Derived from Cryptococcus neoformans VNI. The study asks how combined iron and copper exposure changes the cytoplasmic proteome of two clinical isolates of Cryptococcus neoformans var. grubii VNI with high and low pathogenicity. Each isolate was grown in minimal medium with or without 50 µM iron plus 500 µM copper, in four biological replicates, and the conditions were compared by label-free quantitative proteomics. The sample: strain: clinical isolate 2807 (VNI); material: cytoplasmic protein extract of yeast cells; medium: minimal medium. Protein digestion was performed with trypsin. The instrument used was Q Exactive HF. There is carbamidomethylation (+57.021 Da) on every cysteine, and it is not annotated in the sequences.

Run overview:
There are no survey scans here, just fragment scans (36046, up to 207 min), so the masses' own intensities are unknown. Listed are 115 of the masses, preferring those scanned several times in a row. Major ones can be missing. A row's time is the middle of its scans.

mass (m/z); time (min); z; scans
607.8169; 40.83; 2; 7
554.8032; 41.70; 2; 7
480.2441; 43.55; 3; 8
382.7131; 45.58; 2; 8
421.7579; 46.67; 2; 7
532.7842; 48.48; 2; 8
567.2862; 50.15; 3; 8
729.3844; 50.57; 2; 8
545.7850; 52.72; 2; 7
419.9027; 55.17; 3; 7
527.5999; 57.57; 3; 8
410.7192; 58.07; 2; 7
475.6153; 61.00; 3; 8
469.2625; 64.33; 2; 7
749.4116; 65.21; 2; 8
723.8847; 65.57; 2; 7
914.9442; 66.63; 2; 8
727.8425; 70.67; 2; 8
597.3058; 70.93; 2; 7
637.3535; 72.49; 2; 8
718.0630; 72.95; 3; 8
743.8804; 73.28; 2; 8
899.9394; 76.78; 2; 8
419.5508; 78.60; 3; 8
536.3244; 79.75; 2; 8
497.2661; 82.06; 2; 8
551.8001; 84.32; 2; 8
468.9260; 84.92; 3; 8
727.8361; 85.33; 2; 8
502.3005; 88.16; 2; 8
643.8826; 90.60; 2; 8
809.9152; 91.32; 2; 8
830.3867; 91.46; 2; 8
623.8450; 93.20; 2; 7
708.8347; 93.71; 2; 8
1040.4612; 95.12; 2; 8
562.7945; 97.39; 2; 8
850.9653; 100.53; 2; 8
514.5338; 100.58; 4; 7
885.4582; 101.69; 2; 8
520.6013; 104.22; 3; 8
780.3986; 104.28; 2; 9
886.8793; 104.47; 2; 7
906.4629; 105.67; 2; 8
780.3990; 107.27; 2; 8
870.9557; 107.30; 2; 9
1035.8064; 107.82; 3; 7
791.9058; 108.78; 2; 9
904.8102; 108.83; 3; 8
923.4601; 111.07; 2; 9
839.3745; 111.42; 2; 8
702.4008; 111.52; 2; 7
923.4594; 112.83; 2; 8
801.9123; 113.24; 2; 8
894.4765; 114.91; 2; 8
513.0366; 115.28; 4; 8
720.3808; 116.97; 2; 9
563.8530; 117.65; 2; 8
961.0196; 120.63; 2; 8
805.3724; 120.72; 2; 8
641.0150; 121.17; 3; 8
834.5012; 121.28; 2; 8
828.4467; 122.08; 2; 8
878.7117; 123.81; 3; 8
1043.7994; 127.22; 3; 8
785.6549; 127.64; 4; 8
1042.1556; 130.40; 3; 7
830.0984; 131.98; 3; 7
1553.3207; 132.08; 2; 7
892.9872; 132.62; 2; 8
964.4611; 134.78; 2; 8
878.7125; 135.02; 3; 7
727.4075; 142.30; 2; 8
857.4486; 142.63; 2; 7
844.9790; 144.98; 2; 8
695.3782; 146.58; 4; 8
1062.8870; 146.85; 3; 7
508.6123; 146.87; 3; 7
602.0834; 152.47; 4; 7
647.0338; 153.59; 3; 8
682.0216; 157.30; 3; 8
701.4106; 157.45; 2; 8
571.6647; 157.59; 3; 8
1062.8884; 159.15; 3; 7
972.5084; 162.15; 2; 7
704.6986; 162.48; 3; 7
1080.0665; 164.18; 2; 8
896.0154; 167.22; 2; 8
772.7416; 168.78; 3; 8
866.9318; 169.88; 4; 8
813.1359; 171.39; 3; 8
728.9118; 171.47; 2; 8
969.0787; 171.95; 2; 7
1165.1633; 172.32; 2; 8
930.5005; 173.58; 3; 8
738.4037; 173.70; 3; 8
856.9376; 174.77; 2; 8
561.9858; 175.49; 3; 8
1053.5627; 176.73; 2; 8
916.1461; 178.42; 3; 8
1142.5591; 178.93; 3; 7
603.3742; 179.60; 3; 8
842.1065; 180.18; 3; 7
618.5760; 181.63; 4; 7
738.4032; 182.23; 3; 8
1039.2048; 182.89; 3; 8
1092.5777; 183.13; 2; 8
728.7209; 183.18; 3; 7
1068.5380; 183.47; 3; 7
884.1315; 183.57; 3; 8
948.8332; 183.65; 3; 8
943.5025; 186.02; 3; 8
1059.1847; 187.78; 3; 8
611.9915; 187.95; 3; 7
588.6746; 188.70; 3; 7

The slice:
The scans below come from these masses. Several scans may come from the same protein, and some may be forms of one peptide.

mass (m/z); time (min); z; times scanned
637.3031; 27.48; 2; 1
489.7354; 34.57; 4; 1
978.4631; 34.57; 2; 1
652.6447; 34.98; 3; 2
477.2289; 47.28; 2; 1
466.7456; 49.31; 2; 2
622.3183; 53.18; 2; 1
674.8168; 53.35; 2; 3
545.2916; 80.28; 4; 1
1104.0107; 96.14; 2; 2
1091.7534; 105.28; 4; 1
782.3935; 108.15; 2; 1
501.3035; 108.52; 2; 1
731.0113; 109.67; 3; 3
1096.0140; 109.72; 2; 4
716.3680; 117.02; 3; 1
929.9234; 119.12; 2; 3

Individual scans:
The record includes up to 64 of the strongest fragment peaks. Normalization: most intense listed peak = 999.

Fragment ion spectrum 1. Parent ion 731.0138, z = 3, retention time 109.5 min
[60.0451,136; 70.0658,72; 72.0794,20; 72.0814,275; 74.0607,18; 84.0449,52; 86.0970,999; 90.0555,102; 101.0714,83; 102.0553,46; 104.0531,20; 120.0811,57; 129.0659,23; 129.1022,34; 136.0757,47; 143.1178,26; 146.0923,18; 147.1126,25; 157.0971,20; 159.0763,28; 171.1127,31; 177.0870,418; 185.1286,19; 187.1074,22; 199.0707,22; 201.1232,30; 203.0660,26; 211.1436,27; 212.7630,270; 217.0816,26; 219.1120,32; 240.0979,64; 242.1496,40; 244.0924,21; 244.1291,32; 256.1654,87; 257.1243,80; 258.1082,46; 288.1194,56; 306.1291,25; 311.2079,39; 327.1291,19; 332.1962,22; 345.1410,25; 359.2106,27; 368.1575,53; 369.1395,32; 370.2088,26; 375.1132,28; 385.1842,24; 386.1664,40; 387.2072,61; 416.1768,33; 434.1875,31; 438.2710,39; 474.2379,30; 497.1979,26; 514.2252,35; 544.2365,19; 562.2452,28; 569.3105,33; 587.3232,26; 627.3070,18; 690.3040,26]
Candidate sequences:
  VGVMSIQDAGDSDLLQQQESA (almost certain)
Peak annotations: {"immonium L/I": 86.10, "y2": 177.09, "immonium V": 72.08, "immonium S": 60.05, "y1": 90.06, "b3": 256.17, "immonium Q": 101.07, "int QQ": 257.12, "int QE-18": 240.10, "b4": 387.21, "y3-18": 288.12, "int QQE-18": 368.16, "immonium E-18": 84.04, "immonium E": 102.06, "int QE": 258.11, "int IQ": 242.15, "int QQE": 386.17, "int QQQE": 514.23, "a2": 129.10, "y4-18": 416.18, "b6-18": 569.31, "y4": 434.19, "b5": 474.24, "int SI": 201.12, "y5": 562.25, "y2-18": 159.08, "int GDSD": 375.11, "a4": 359.21, "int LQQ": 370.21, "y6": 690.30, "b6": 587.32, "int ES": 217.08, "int DS": 203.07, "y3": 306.13, "int QES": 345.14, "int QQQ": 385.18, "int AG": 129.07, "int ES-18": 199.07, "int QD": 244.09, "immonium M": 104.05, "b2": 157.10, "y5-18": 544.24, "int QES-18": 327.13}

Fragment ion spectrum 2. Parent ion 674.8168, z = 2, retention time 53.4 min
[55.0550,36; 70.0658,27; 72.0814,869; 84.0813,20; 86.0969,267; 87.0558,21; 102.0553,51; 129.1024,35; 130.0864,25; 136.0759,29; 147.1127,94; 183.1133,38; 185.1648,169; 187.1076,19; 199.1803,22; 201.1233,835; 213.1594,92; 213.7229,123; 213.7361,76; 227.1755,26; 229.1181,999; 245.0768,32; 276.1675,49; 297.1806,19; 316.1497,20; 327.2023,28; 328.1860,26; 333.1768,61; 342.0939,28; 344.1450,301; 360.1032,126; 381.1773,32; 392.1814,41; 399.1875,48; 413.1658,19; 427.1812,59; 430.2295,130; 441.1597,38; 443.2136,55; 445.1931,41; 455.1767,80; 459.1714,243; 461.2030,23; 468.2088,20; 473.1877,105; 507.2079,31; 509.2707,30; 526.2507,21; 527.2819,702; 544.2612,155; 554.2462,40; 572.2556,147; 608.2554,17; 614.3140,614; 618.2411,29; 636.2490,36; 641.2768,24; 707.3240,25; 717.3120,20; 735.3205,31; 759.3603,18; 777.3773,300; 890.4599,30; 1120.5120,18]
Candidate sequences:
  VEDDLYSPPGEK (almost certain)
Peak annotations: {"b2": 229.12, "immonium V": 72.08, "a2": 201.12, "y5": 527.28, "y6": 614.31, "b3": 344.15, "y7": 777.38, "immonium L/I": 86.10, "b4": 459.17, "a5": 544.26, "b5": 572.26, "y4": 430.23, "int EDD": 360.10, "int EDDL": 473.19, "y1": 147.11, "y3": 333.18, "immonium E": 102.06, "int DLY": 392.18, "b5-18": 554.25, "b4-18": 441.16, "y1-18": 129.10, "int PPGE": 381.18, "int ED": 245.08, "int DDLY": 507.21, "b6": 735.32, "y8": 890.46, "y5-18": 509.27, "immonium Y": 136.08, "int EDD-18": 342.09, "immonium P": 70.07, "y1-17": 130.09, "a6": 707.32, "immonium K-17": 84.08, "b6-18": 717.31, "a3": 316.15, "y7-18": 759.36, "y10": 1120.51}

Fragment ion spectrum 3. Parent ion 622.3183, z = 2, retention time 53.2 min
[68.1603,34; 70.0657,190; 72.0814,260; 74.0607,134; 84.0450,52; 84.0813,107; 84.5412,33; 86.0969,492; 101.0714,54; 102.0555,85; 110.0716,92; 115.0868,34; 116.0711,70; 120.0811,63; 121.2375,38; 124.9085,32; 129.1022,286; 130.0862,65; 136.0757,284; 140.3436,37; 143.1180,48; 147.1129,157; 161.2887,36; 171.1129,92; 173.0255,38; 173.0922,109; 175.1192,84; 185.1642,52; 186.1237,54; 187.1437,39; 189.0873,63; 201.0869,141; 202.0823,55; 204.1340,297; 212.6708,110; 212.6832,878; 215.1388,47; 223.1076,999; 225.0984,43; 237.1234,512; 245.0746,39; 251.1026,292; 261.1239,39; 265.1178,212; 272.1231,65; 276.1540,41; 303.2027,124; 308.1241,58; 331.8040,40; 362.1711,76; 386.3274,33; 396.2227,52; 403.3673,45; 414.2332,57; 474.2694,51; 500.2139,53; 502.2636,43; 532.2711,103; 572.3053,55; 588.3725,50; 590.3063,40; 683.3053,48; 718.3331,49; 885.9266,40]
Candidate sequences:
  SYGGYQTAIVGK (almost certain)
Peak annotations: {"a2": 223.11, "immonium L/I": 86.10, "y2": 204.13, "b2": 251.10, "y1-18": 129.10, "immonium Y": 136.08, "immonium V": 72.08, "y1": 147.11, "immonium T": 74.06, "y3": 303.20, "immonium K-17": 84.08, "y1-17": 130.09, "b3": 308.12, "int QTAI": 414.23, "immonium Q": 101.07, "y2-18": 186.12, "immonium Q-17": 84.05, "y6": 588.37}

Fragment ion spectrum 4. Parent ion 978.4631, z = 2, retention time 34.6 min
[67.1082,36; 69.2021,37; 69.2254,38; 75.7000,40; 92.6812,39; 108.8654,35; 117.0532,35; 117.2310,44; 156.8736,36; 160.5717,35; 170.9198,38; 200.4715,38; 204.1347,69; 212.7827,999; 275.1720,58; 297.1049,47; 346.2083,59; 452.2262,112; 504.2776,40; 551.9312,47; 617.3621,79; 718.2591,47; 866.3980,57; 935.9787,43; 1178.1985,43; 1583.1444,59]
Candidate sequences:
  TNVHHYDGSNVDLGTAAGK (highly likely)
Peak annotations: {"b4": 452.23, "y7": 617.36, "y2": 204.13, "y4": 346.21, "y3": 275.17, "y6": 504.28}

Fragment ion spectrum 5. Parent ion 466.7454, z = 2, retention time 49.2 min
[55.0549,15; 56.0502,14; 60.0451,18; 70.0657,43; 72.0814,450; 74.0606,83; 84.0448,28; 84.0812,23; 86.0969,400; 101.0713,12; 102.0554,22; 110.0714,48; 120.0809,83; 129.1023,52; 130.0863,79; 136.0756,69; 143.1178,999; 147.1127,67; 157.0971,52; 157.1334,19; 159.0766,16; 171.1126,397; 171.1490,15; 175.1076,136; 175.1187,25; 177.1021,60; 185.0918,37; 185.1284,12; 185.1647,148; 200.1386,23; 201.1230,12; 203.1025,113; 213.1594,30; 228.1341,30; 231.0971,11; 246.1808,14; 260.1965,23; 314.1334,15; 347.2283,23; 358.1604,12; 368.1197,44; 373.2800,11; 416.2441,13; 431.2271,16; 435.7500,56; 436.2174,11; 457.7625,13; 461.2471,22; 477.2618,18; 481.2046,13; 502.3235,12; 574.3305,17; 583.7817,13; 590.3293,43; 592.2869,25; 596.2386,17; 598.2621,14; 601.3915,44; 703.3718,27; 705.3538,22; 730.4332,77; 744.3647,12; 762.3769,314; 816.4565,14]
Candidate sequences:
  AVGN[Deamidated]GWTVK (almost certain)
Peak annotations: {"a2": 143.12, "immonium V": 72.08, "b2": 171.11, "y7": 762.38, "immonium T": 74.06, "y1-17": 130.09, "y1": 147.11, "y1-18": 129.10, "int VG": 157.10, "y5": 590.33, "b3": 228.13, "a3": 200.14, "y3": 347.23, "immonium K-17": 84.08, "y6": 705.35, "y8^2+": 431.23, "y2": 246.18, "int TV": 201.12, "y7-18": 744.36}

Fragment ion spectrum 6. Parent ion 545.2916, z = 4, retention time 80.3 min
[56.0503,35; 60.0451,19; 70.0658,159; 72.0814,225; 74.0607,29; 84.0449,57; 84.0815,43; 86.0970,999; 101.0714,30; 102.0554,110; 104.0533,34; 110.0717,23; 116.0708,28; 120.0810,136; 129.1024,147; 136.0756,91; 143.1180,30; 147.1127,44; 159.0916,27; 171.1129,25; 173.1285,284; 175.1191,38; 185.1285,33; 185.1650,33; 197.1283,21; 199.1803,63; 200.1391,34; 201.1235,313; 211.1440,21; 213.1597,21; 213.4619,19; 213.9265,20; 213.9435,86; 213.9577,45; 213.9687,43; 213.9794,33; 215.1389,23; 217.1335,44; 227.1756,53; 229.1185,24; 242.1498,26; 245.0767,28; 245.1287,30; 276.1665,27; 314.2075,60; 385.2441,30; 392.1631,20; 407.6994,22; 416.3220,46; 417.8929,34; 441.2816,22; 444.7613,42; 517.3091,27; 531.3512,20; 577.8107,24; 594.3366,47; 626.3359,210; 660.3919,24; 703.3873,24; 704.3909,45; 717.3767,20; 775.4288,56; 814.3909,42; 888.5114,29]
Candidate sequences: no reliable match

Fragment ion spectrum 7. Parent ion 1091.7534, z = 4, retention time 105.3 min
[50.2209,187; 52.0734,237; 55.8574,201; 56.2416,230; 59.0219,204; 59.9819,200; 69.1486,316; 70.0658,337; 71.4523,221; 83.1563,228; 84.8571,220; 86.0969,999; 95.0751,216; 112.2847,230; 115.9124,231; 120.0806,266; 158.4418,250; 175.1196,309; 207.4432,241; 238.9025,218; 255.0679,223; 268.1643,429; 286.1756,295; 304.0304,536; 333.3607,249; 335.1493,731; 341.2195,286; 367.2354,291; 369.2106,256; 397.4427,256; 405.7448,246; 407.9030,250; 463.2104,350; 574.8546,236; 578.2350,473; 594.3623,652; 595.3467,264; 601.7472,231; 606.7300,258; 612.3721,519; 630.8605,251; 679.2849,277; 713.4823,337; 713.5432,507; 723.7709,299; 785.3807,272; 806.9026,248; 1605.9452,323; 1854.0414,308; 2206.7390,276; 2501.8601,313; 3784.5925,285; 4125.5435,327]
Candidate sequences:
  LATVNLPNVPVATPDGGRPTYPNNEDDGDSTICSFTDQCR (about even)
Peak annotations: {"immonium L/I": 86.10, "y2": 335.15, "b6-18": 594.36, "b6": 612.37, "y4": 578.24, "b3-18": 268.16, "y3": 463.21, "immonium P": 70.07, "y1": 175.12, "b3": 286.18, "b4-18": 367.24, "y5": 679.28, "immonium F": 120.08, "b6-17": 595.35, "int PVAT": 369.21}

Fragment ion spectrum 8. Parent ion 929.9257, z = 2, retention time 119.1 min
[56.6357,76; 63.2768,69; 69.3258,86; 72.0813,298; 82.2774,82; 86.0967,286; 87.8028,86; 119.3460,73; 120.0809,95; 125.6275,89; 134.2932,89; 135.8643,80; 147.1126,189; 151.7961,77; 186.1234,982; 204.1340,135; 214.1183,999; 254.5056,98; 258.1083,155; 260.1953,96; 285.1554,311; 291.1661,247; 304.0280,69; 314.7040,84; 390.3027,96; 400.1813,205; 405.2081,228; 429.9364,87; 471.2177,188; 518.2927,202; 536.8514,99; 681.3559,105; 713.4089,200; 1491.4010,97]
Candidate sequences:
  NVADAFNMEWYLNSGK (almost certain)
Peak annotations: {"b2": 214.12, "a2": 186.12, "b3": 285.16, "immonium V": 72.08, "immonium L/I": 86.10, "y3": 291.17, "y4": 405.21, "b4": 400.18, "y5": 518.29, "y1": 147.11, "b5": 471.22, "int ADA": 258.11, "y2": 204.13, "y6": 681.36, "immonium F": 120.08}

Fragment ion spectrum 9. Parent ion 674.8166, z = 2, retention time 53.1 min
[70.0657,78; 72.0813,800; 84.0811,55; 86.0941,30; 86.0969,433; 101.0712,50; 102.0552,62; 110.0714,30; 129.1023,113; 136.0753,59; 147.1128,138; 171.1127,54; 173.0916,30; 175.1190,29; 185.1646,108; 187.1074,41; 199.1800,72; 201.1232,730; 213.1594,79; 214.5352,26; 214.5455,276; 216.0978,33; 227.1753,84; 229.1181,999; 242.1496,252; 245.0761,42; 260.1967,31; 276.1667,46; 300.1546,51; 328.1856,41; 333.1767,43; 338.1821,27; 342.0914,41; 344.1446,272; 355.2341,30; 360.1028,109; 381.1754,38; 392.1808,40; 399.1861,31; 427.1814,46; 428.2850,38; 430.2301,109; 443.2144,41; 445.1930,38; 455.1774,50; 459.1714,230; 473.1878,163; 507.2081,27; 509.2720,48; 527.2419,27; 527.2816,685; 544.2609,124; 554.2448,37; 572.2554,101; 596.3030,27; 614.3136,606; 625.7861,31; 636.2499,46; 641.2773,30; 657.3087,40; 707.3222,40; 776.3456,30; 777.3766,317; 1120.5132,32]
Same precursor as scan 2 and at about the same time. Recurring here: that scan's b5, y1, y3, y4, y5, y6, y7 and y10.
Candidate sequences:
  VEDDLYSPPGEK (almost certain)
Peak annotations: {"b2": 229.12, "immonium V": 72.08, "a2": 201.12, "y5": 527.28, "y6": 614.31, "immonium L/I": 86.10, "y7": 777.38, "b3": 344.14, "b4": 459.17, "int EDDL": 473.19, "y1": 147.11, "a5": 544.26, "y1-18": 129.10, "int EDD": 360.10, "y4": 430.23, "b5": 572.26, "immonium P": 70.07, "immonium E": 102.06, "immonium Y": 136.08, "immonium K-17": 84.08, "y5-18": 509.27, "y3": 333.18, "int ED": 245.08, "int EDD-18": 342.09, "int DLY": 392.18, "int PPGE": 381.18, "b5-18": 554.24, "y10": 1120.51, "int DDLY": 507.21, "y6-18": 596.30}

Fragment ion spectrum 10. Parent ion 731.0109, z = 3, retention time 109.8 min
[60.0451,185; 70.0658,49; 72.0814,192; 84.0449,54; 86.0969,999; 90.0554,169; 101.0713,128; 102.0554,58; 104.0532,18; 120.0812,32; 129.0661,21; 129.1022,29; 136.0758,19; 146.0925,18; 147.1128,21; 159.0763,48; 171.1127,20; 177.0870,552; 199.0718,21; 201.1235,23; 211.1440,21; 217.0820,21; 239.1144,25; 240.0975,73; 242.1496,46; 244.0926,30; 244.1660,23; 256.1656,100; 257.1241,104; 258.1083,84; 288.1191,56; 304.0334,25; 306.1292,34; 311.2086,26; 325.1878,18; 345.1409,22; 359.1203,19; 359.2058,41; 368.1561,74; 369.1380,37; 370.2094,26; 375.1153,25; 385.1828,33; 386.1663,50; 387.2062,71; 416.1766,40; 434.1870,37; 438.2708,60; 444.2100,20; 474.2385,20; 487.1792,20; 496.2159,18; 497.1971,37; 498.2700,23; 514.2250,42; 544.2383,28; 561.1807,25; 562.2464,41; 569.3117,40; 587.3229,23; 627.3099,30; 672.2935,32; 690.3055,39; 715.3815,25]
Same precursor as scan 1 and at about the same time. Recurring here: scan 1's b5, b6, y1, y2, y3, y4, y5 and y6.
Candidate sequences:
  VGVMSIQDAGDSDLLQQQESA (almost certain)
Peak annotations: {"immonium L/I": 86.10, "y2": 177.09, "immonium V": 72.08, "immonium S": 60.05, "y1": 90.06, "immonium Q": 101.07, "int QQ": 257.12, "b3": 256.17, "int QE": 258.11, "int QQE-18": 368.16, "int QE-18": 240.10, "b4": 387.21, "immonium E": 102.06, "y3-18": 288.12, "immonium E-18": 84.04, "int QQE": 386.17, "y2-18": 159.08, "int IQ": 242.15, "int QQQE": 514.23, "y5": 562.25, "y4-18": 416.18, "b6-18": 569.31, "y6": 690.31, "y4": 434.19, "y3": 306.13, "int QQQ": 385.18, "y6-18": 672.29, "int QD": 244.09, "a2": 129.10, "y5-18": 544.24, "int LQQ": 370.21, "int GDSD": 375.12, "b7": 715.38, "int LQQQ": 498.27, "int SI": 201.12, "b6": 587.32, "int QES": 345.14, "int ES": 217.08, "int AG": 129.07, "int ES-18": 199.07, "int SIQD": 444.21, "b5": 474.24, "int DAGD": 359.12, "immonium M": 104.05}

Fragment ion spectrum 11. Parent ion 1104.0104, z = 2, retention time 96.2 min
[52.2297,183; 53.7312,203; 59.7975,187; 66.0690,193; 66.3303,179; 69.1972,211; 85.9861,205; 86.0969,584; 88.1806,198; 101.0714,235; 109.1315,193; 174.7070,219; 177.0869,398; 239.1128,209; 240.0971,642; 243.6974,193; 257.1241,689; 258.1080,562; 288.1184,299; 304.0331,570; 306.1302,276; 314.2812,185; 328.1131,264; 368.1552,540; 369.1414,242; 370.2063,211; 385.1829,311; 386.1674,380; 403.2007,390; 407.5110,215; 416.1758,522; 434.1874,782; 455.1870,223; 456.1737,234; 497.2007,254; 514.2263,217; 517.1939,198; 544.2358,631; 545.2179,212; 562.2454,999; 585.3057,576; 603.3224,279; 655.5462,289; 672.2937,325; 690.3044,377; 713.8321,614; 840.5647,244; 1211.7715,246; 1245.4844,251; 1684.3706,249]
Against scan 1, this peptide measures about 15.99 Da heavier. The peaks in common include scan 1's y2, y3, y4, y5 and y6. Shifted by that mass: scan 1's b4 to 403.20, b6 to 603.32.
Candidate sequences:
  VGVM[Oxidation]SIQDAGDSDLLQQQESA (highly likely)
Peak annotations: {"y5": 562.25, "y4": 434.19, "int QQ": 257.12, "int QE-18": 240.10, "y5-18": 544.24, "immonium L/I": 86.10, "b6-18": 585.31, "int QE": 258.11, "int QQE-18": 368.16, "y4-18": 416.18, "y2": 177.09, "b4": 403.20, "int QQE": 386.17, "y6": 690.30, "y6-18": 672.29, "int QQQ": 385.18, "y3-18": 288.12, "b6": 603.32, "y3": 306.13, "immonium Q": 101.07, "int QQQE": 514.23, "y5-17": 545.22, "int LQQ": 370.21}

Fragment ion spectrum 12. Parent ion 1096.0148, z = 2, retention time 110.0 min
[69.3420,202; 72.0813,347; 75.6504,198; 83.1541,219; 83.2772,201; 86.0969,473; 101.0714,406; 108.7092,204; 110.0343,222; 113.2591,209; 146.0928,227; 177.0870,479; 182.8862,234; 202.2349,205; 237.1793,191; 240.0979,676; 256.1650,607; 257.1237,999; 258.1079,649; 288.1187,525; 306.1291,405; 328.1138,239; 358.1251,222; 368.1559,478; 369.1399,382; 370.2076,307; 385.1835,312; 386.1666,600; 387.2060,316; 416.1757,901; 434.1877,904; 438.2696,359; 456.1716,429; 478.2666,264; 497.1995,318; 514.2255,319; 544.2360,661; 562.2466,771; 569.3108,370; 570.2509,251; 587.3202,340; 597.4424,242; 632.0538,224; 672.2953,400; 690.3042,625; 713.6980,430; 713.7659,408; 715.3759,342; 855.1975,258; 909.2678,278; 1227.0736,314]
The same neutral mass as scan 10, at another charge and at about the same time. Recurring here: that scan's b4, b6, b7, y2, y3, y4, y5 and y6.
Candidate sequences:
  VGVMSIQDAGDSDLLQQQESA (highly likely)
Peak annotations: {"int QQ": 257.12, "y4": 434.19, "y4-18": 416.18, "y5": 562.25, "int QE-18": 240.10, "y5-18": 544.24, "int QE": 258.11, "y6": 690.30, "b3": 256.17, "int QQE": 386.17, "y3-18": 288.12, "y2": 177.09, "int QQE-18": 368.16, "immonium L/I": 86.10, "immonium Q": 101.07, "y3": 306.13, "y6-18": 672.30, "b6-18": 569.31, "immonium V": 72.08, "b7": 715.38, "b6": 587.32, "int QQQE": 514.23, "b4": 387.21, "int QQQ": 385.18, "int LQQ": 370.21}

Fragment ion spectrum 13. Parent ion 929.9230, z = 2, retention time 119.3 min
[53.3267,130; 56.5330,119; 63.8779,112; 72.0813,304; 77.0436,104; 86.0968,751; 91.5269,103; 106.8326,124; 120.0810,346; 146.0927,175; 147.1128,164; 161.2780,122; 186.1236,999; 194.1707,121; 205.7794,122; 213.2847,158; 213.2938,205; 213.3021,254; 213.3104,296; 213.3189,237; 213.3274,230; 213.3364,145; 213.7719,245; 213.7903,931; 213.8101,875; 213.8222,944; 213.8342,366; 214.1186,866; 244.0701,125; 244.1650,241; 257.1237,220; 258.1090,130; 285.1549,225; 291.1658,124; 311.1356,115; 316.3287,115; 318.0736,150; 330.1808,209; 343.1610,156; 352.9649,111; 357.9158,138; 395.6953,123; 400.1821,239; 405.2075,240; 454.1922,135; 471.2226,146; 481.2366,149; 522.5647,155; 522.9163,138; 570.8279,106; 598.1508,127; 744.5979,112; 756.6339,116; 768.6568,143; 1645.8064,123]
The same precursor as scan 8 and at about the same time. The peaks in common include scan 8's b2, b3, b4, b5, y1, y3 and y4.
Candidate sequences:
  NVADAFNMEWYLNSGK (highly likely)
Peak annotations: {"a2": 186.12, "b2": 214.12, "immonium L/I": 86.10, "immonium F": 120.08, "immonium V": 72.08, "y4": 405.21, "b4": 400.18, "b3": 285.15, "y1": 147.11, "b5": 471.22, "b5-17": 454.19, "int ADA": 258.11, "y3": 291.17}

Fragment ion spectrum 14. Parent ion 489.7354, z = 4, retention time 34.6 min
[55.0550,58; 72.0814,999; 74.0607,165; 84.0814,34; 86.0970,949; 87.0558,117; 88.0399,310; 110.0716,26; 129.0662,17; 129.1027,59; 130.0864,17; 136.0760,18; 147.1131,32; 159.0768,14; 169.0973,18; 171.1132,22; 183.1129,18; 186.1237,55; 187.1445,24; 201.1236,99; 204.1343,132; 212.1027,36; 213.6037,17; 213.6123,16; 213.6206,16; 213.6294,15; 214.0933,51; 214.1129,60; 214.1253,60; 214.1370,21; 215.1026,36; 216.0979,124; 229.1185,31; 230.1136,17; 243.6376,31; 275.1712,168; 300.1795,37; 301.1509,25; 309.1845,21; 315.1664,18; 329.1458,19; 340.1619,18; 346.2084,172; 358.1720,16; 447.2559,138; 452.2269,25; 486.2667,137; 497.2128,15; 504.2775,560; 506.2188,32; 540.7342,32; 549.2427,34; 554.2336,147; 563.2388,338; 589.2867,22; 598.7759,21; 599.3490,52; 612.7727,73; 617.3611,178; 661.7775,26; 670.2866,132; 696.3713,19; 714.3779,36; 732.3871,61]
The same neutral mass as scan 4, in a different charge state and at about the same time. The peaks in common include scan 4's b4, y2, y3, y4, y6 and y7.
Candidate sequences:
  TNVHHYDGSNVDLGTAAGK (almost certain)
Peak annotations: {"immonium V": 72.08, "immonium L/I": 86.10, "y6": 504.28, "b10^2+": 563.24, "immonium D": 88.04, "y7": 617.36, "y4": 346.21, "y3": 275.17, "y1^2+": 74.06, "b10-18^2+": 554.23, "y5": 447.26, "y6-18": 486.27, "y2": 204.13, "b12^2+": 670.29, "b2": 216.10, "immonium N": 87.06, "int DL-28": 201.12, "b11^2+": 612.77, "y8": 732.39, "y1-18": 129.10, "y2-18": 186.12, "y7-18": 599.35, "y7-18^2+": 300.18, "y8-18": 714.38, "int VD": 215.10, "int GTA-18": 212.10, "immonium K-17": 84.08, "b9^2+": 506.22, "y1": 147.11, "int DL": 229.12, "y6-18^2+": 243.64, "immonium H": 110.07, "b12-17^2+": 661.78, "int SNV": 301.15, "b4": 452.23, "int LG": 171.11, "b5": 589.29, "y7^2+": 309.18, "int NVD": 329.15, "b3": 315.17, "immonium Y": 136.08, "y1-17": 130.09, "int GTA": 230.11, "int AG": 129.07, "int GSNV": 358.17, "b9-18^2+": 497.21, "int GT": 159.08}

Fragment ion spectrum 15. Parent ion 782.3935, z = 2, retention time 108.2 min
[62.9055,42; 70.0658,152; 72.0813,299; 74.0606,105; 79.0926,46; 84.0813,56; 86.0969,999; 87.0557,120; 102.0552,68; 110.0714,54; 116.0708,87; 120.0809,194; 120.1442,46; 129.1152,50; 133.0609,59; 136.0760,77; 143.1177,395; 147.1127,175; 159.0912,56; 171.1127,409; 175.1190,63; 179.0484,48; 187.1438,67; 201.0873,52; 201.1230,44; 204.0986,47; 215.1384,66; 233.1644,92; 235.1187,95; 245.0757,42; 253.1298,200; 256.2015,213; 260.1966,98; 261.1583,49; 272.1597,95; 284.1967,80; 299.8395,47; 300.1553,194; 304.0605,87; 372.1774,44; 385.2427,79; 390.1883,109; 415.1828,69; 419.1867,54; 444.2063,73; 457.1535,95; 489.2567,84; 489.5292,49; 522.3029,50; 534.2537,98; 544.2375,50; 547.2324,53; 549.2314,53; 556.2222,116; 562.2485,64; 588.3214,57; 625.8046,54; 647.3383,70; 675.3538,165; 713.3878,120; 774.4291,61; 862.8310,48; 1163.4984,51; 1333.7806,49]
Candidate sequences: none found

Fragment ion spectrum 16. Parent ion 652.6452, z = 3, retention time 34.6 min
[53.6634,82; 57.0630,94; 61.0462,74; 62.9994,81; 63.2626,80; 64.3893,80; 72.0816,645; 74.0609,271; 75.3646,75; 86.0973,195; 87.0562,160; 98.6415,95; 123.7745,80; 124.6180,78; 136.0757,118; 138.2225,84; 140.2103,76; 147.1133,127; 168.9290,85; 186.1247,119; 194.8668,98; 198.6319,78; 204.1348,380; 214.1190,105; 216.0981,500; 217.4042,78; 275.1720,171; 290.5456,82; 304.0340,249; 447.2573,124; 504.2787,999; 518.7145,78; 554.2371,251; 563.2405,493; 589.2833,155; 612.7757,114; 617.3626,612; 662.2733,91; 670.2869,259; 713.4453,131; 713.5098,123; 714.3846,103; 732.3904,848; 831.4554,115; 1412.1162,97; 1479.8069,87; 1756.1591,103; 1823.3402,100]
The same neutral mass as scan 14, at another charge and at about the same time. Shared peaks include scan 14's y1, y1^2+, y2, y3, y5, y6, y7 and y8.
Candidate sequences:
  TNVHHYDGSNVDLGTAAGK (almost certain)
Peak annotations: {"y6": 504.28, "y8": 732.39, "immonium V": 72.08, "y7": 617.36, "b2": 216.10, "b10^2+": 563.24, "y2": 204.13, "y1^2+": 74.06, "b12^2+": 670.29, "b10-18^2+": 554.24, "immonium L/I": 86.10, "y3": 275.17, "immonium N": 87.06, "b5": 589.28, "y1": 147.11, "y5": 447.26, "y2-18": 186.12, "immonium Y": 136.08, "y9": 831.46, "b11^2+": 612.78, "int NV": 214.12, "y8-18": 714.38}

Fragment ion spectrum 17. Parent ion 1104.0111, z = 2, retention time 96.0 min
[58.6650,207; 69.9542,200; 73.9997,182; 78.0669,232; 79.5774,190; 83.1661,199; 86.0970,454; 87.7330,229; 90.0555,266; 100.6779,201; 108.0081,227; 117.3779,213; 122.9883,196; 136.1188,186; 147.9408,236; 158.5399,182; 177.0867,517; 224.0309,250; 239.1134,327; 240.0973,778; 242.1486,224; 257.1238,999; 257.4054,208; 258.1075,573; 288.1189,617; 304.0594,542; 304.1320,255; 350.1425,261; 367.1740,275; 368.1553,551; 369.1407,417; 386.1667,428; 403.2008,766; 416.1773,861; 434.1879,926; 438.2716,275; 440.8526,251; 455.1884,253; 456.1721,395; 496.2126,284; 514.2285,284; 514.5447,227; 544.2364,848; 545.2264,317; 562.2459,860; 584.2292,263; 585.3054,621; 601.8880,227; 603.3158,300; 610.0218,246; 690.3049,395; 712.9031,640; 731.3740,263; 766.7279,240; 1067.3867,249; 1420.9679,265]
Same precursor as scan 11 and at about the same time. Recurring here: that scan's b4, b6, y2, y4, y5 and y6.
Candidate sequences:
  VGVM[Oxidation]SIQDAGDSDLLQQQESA (highly likely)
Peak annotations: {"y4": 434.19, "y4-18": 416.18, "y5": 562.25, "y5-18": 544.24, "b4": 403.20, "b6-18": 585.31, "y3-18": 288.12, "int QQE-18": 368.16, "y2": 177.09, "immonium L/I": 86.10, "int QQE": 386.17, "y6": 690.30, "b6": 603.32, "int QQQE": 514.23, "y1": 90.06, "b7": 731.37, "int GVM[Oxidation]": 304.13}

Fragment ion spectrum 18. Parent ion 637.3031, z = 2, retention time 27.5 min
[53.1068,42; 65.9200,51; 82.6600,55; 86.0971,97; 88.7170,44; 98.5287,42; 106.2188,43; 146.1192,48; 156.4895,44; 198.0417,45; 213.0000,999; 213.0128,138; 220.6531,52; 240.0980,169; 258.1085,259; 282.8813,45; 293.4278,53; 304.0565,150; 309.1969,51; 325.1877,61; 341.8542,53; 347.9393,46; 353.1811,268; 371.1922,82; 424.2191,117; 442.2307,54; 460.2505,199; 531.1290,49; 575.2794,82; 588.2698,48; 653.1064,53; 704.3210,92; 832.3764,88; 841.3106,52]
Candidate sequences:
  EQLAQEDPSTR (almost certain)
Peak annotations: {"b3-18": 353.18, "b2": 258.11, "y4": 460.25, "b2-18": 240.10, "b4-18": 424.22, "immonium L/I": 86.10, "y6": 704.32, "y7": 832.38, "b3": 371.19, "y5": 575.28, "b4": 442.23}

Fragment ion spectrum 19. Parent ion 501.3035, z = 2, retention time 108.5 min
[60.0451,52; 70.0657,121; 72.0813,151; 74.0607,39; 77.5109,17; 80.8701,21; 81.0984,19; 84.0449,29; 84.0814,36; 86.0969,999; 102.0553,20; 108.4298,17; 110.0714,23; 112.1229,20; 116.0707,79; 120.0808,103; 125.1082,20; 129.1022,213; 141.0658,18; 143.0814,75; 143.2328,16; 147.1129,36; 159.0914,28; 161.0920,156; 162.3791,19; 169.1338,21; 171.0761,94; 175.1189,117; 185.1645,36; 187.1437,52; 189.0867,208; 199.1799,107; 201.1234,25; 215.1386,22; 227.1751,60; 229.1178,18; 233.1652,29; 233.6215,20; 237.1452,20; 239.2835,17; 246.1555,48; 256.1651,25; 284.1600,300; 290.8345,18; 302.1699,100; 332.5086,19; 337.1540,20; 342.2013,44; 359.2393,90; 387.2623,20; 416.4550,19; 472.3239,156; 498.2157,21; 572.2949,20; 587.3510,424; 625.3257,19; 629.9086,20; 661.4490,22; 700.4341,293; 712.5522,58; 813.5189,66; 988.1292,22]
Candidate sequences:
  STLLDILAR (almost certain)
Peak annotations: {"immonium L/I": 86.10, "y5": 587.35, "b3-18": 284.16, "y6": 700.43, "b2": 189.09, "a2": 161.09, "y4": 472.32, "y1": 175.12, "int LL-28": 199.18, "b3": 302.17, "b2-18": 171.08, "y3": 359.24, "y7": 813.52, "int LL": 227.18, "a1": 60.05, "int TL-28": 187.14, "y2": 246.16, "int LLD": 342.20, "immonium T": 74.06, "int LD-28": 201.12, "int TL": 215.14, "int LD": 229.12}

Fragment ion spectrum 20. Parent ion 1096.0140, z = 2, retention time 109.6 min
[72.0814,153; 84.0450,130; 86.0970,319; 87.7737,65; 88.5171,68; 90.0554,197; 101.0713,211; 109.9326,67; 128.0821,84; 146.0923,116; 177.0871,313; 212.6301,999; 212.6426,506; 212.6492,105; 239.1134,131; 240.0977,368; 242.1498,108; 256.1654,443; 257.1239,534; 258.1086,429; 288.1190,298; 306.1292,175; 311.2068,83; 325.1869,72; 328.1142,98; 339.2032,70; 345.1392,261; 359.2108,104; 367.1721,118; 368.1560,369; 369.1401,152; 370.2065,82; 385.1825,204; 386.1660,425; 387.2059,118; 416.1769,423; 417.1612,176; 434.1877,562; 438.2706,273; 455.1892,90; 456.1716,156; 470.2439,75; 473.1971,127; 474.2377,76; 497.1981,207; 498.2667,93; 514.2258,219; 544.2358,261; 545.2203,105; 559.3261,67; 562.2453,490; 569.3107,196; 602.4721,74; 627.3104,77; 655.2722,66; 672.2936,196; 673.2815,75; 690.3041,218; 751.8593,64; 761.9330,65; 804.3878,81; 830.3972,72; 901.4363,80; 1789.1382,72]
Same precursor as scan 12 and at about the same time. The peaks in common include that scan's b3, b4, y2, y3, y4, y5 and y6.
Candidate sequences:
  VGVMSIQDAGDSDLLQQQESA (almost certain)
Peak annotations: {"y4": 434.19, "y5": 562.25, "b3": 256.17, "int QQE": 386.17, "y4-18": 416.18, "int QQE-18": 368.16, "immonium L/I": 86.10, "y2": 177.09, "y3-18": 288.12, "y5-18": 544.24, "int QES": 345.14, "int QQQE": 514.23, "y6": 690.30, "immonium Q": 101.07, "int QQQ": 385.18, "y1": 90.06, "b6-18": 569.31, "y6-18": 672.29, "y4-17": 417.16, "y3": 306.13, "immonium V": 72.08, "immonium E-18": 84.05, "int QQES": 473.20, "b4": 387.21, "y5-17": 545.22, "a4": 359.21, "int LQQQ": 498.27, "int LQQ": 370.21, "b9": 901.44, "b5": 474.24, "y6-17": 673.28}

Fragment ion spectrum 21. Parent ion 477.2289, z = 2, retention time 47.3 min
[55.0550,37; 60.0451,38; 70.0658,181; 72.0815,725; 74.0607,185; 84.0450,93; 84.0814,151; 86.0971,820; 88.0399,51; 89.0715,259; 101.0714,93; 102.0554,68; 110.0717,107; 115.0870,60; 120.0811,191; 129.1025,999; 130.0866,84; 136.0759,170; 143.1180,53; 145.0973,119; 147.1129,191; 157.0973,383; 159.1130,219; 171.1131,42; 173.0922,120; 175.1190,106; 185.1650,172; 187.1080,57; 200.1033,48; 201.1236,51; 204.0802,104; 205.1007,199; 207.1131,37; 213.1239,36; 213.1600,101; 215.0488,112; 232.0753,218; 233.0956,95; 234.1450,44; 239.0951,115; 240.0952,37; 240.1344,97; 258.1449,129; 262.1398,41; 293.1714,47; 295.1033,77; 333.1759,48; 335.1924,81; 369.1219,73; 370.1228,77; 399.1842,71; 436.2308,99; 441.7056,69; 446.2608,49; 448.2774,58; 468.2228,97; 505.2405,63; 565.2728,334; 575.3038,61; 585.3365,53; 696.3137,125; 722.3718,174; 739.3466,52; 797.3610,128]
Candidate sequences: unknown

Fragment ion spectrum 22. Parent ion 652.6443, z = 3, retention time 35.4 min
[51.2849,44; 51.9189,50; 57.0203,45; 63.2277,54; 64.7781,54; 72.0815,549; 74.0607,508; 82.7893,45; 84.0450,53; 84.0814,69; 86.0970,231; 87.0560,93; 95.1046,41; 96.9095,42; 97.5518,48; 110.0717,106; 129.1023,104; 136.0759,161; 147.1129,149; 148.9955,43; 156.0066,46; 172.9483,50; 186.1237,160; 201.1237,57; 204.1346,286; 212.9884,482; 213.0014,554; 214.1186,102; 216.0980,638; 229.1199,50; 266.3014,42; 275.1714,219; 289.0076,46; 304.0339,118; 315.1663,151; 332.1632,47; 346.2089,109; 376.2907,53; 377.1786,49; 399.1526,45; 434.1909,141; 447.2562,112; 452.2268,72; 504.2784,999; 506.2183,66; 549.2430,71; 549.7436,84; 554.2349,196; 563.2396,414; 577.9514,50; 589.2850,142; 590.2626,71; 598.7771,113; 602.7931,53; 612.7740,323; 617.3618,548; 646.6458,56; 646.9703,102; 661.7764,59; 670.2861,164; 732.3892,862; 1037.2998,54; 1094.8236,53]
Same neutral mass as scan 4, in a different charge state. Recurring here: that scan's b4, y2, y3, y4, y6 and y7.
Candidate sequences:
  TNVHHYDGSNVDLGTAAGK (almost certain)
Peak annotations: {"y6": 504.28, "y8": 732.39, "b2": 216.10, "immonium V": 72.08, "y7": 617.36, "y1^2+": 74.06, "b10^2+": 563.24, "b11^2+": 612.77, "y2": 204.13, "immonium L/I": 86.10, "y3": 275.17, "b10-18^2+": 554.23, "b12^2+": 670.29, "immonium Y": 136.08, "y2-18": 186.12, "b3": 315.17, "y1": 147.11, "b5": 589.29, "b7^2+": 434.19, "y5": 447.26, "y4": 346.21, "immonium H": 110.07, "y1-18": 129.10, "int NV": 214.12, "precursor-17^3+": 646.97, "immonium N": 87.06, "b4": 452.23, "immonium K-17": 84.08, "b9^2+": 506.22, "b12-17^2+": 661.78, "int DL-28": 201.12, "precursor-18^3+": 646.65, "y13^2+": 602.79, "int DL": 229.12}

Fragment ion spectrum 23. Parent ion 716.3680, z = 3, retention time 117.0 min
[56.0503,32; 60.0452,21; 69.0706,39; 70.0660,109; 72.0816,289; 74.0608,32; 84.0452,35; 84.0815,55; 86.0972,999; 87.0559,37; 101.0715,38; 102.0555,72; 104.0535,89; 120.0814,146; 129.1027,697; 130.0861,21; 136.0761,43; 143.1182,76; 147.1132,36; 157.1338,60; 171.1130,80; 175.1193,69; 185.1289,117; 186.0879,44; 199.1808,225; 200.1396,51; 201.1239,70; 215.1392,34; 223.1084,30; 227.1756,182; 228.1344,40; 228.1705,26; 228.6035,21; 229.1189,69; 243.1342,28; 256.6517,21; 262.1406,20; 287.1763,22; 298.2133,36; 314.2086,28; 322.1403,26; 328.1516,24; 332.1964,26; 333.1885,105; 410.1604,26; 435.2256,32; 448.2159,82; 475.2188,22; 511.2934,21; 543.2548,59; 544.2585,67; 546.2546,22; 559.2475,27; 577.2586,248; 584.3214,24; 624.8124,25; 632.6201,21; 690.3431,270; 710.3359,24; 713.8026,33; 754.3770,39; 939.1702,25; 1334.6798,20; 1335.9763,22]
Candidate sequences:
  AVKPGMTMTEIANLIEDGTR (highly likely)
Peak annotations: {"immonium L/I": 86.10, "immonium V": 72.08, "y6": 690.34, "y5": 577.26, "int LI-28": 199.18, "int LI": 227.18, "int IA": 185.13, "immonium P": 70.07, "y3": 333.19, "immonium M": 104.05, "y4": 448.22, "b2": 171.11, "a2": 143.12, "immonium E": 102.06, "y1": 175.12, "int IA-28": 157.13, "immonium K-17": 84.08, "int NL-28": 200.14, "int AN": 186.09, "int NL": 228.13, "immonium N": 87.06, "immonium E-18": 84.05, "int EI-28": 215.14, "immonium T": 74.06, "int EI": 243.13, "y5-18": 559.25, "int VK": 228.17, "b6": 584.32}

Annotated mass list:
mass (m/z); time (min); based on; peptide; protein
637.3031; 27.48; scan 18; EQLAQEDPSTR; Methionine aminopeptidase 2 (J9VV93)
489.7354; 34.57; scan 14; TNVHHYDGSNVDLGTAAGK; Large subunit ribosomal protein L30e (J9VG91)
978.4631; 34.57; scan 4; TNVHHYDGSNVDLGTAAGK; Large subunit ribosomal protein L30e (J9VG91)
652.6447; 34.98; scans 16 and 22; TNVHHYDGSNVDLGTAAGK; Large subunit ribosomal protein L30e (J9VG91)
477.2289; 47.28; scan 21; unknown; -
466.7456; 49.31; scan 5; AVGN[Deamidated]GWTVK; CDA3
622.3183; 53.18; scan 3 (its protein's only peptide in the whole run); SYGGYQTAIVGK; Mucin-desulfating sulfatase (J9VW32) (rests on one peptide)
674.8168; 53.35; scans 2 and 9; VEDDLYSPPGEK; CDA3
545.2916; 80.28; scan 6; unknown; -
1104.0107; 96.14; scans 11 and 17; VGVM[Oxidation]SIQDAGDSDLLQQQESA; Large subunit ribosomal protein L30e (J9VG91)
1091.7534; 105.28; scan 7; LATVNLPNVPVATPDGGRPTYPNNEDDGDSTICSFTDQCR (uncertain); CDA3, if the peptide is right
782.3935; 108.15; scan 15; unknown; -
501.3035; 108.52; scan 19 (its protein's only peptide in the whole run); STLLDILAR; ATP-dependent permease (J9VNI4) (rests on one peptide)
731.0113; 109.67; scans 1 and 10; VGVMSIQDAGDSDLLQQQESA; Large subunit ribosomal protein L30e (J9VG91)
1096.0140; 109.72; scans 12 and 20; VGVMSIQDAGDSDLLQQQESA; Large subunit ribosomal protein L30e (J9VG91)
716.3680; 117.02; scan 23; AVKPGMTMTEIANLIEDGTR; Methionine aminopeptidase 2 (J9VV93)
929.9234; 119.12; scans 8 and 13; NVADAFNMEWYLNSGK; CDA3

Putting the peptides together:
- Scans 1, 4, 10, 11, 12, 14, 16, 17, 20 and 22: 2 peptides of Large subunit ribosomal protein L30e (CNAG_00232, J9VG91). These scans cover residues 71-89 and 93-113 of its 113 residues.
- Scans 2, 5, 8, 9 and 13: 3 peptides of Chitin deacetylase 3 (CDA3, P82476). These scans cover residues 113-124 and 306-330 of its 412 residues. Scan 7 may belong here too.
- Scans 18 and 23: 2 peptides of Methionine aminopeptidase 2 (CNAG_03289, J9VV93). These scans cover residues 110-120 and 141-160 of its 445 residues.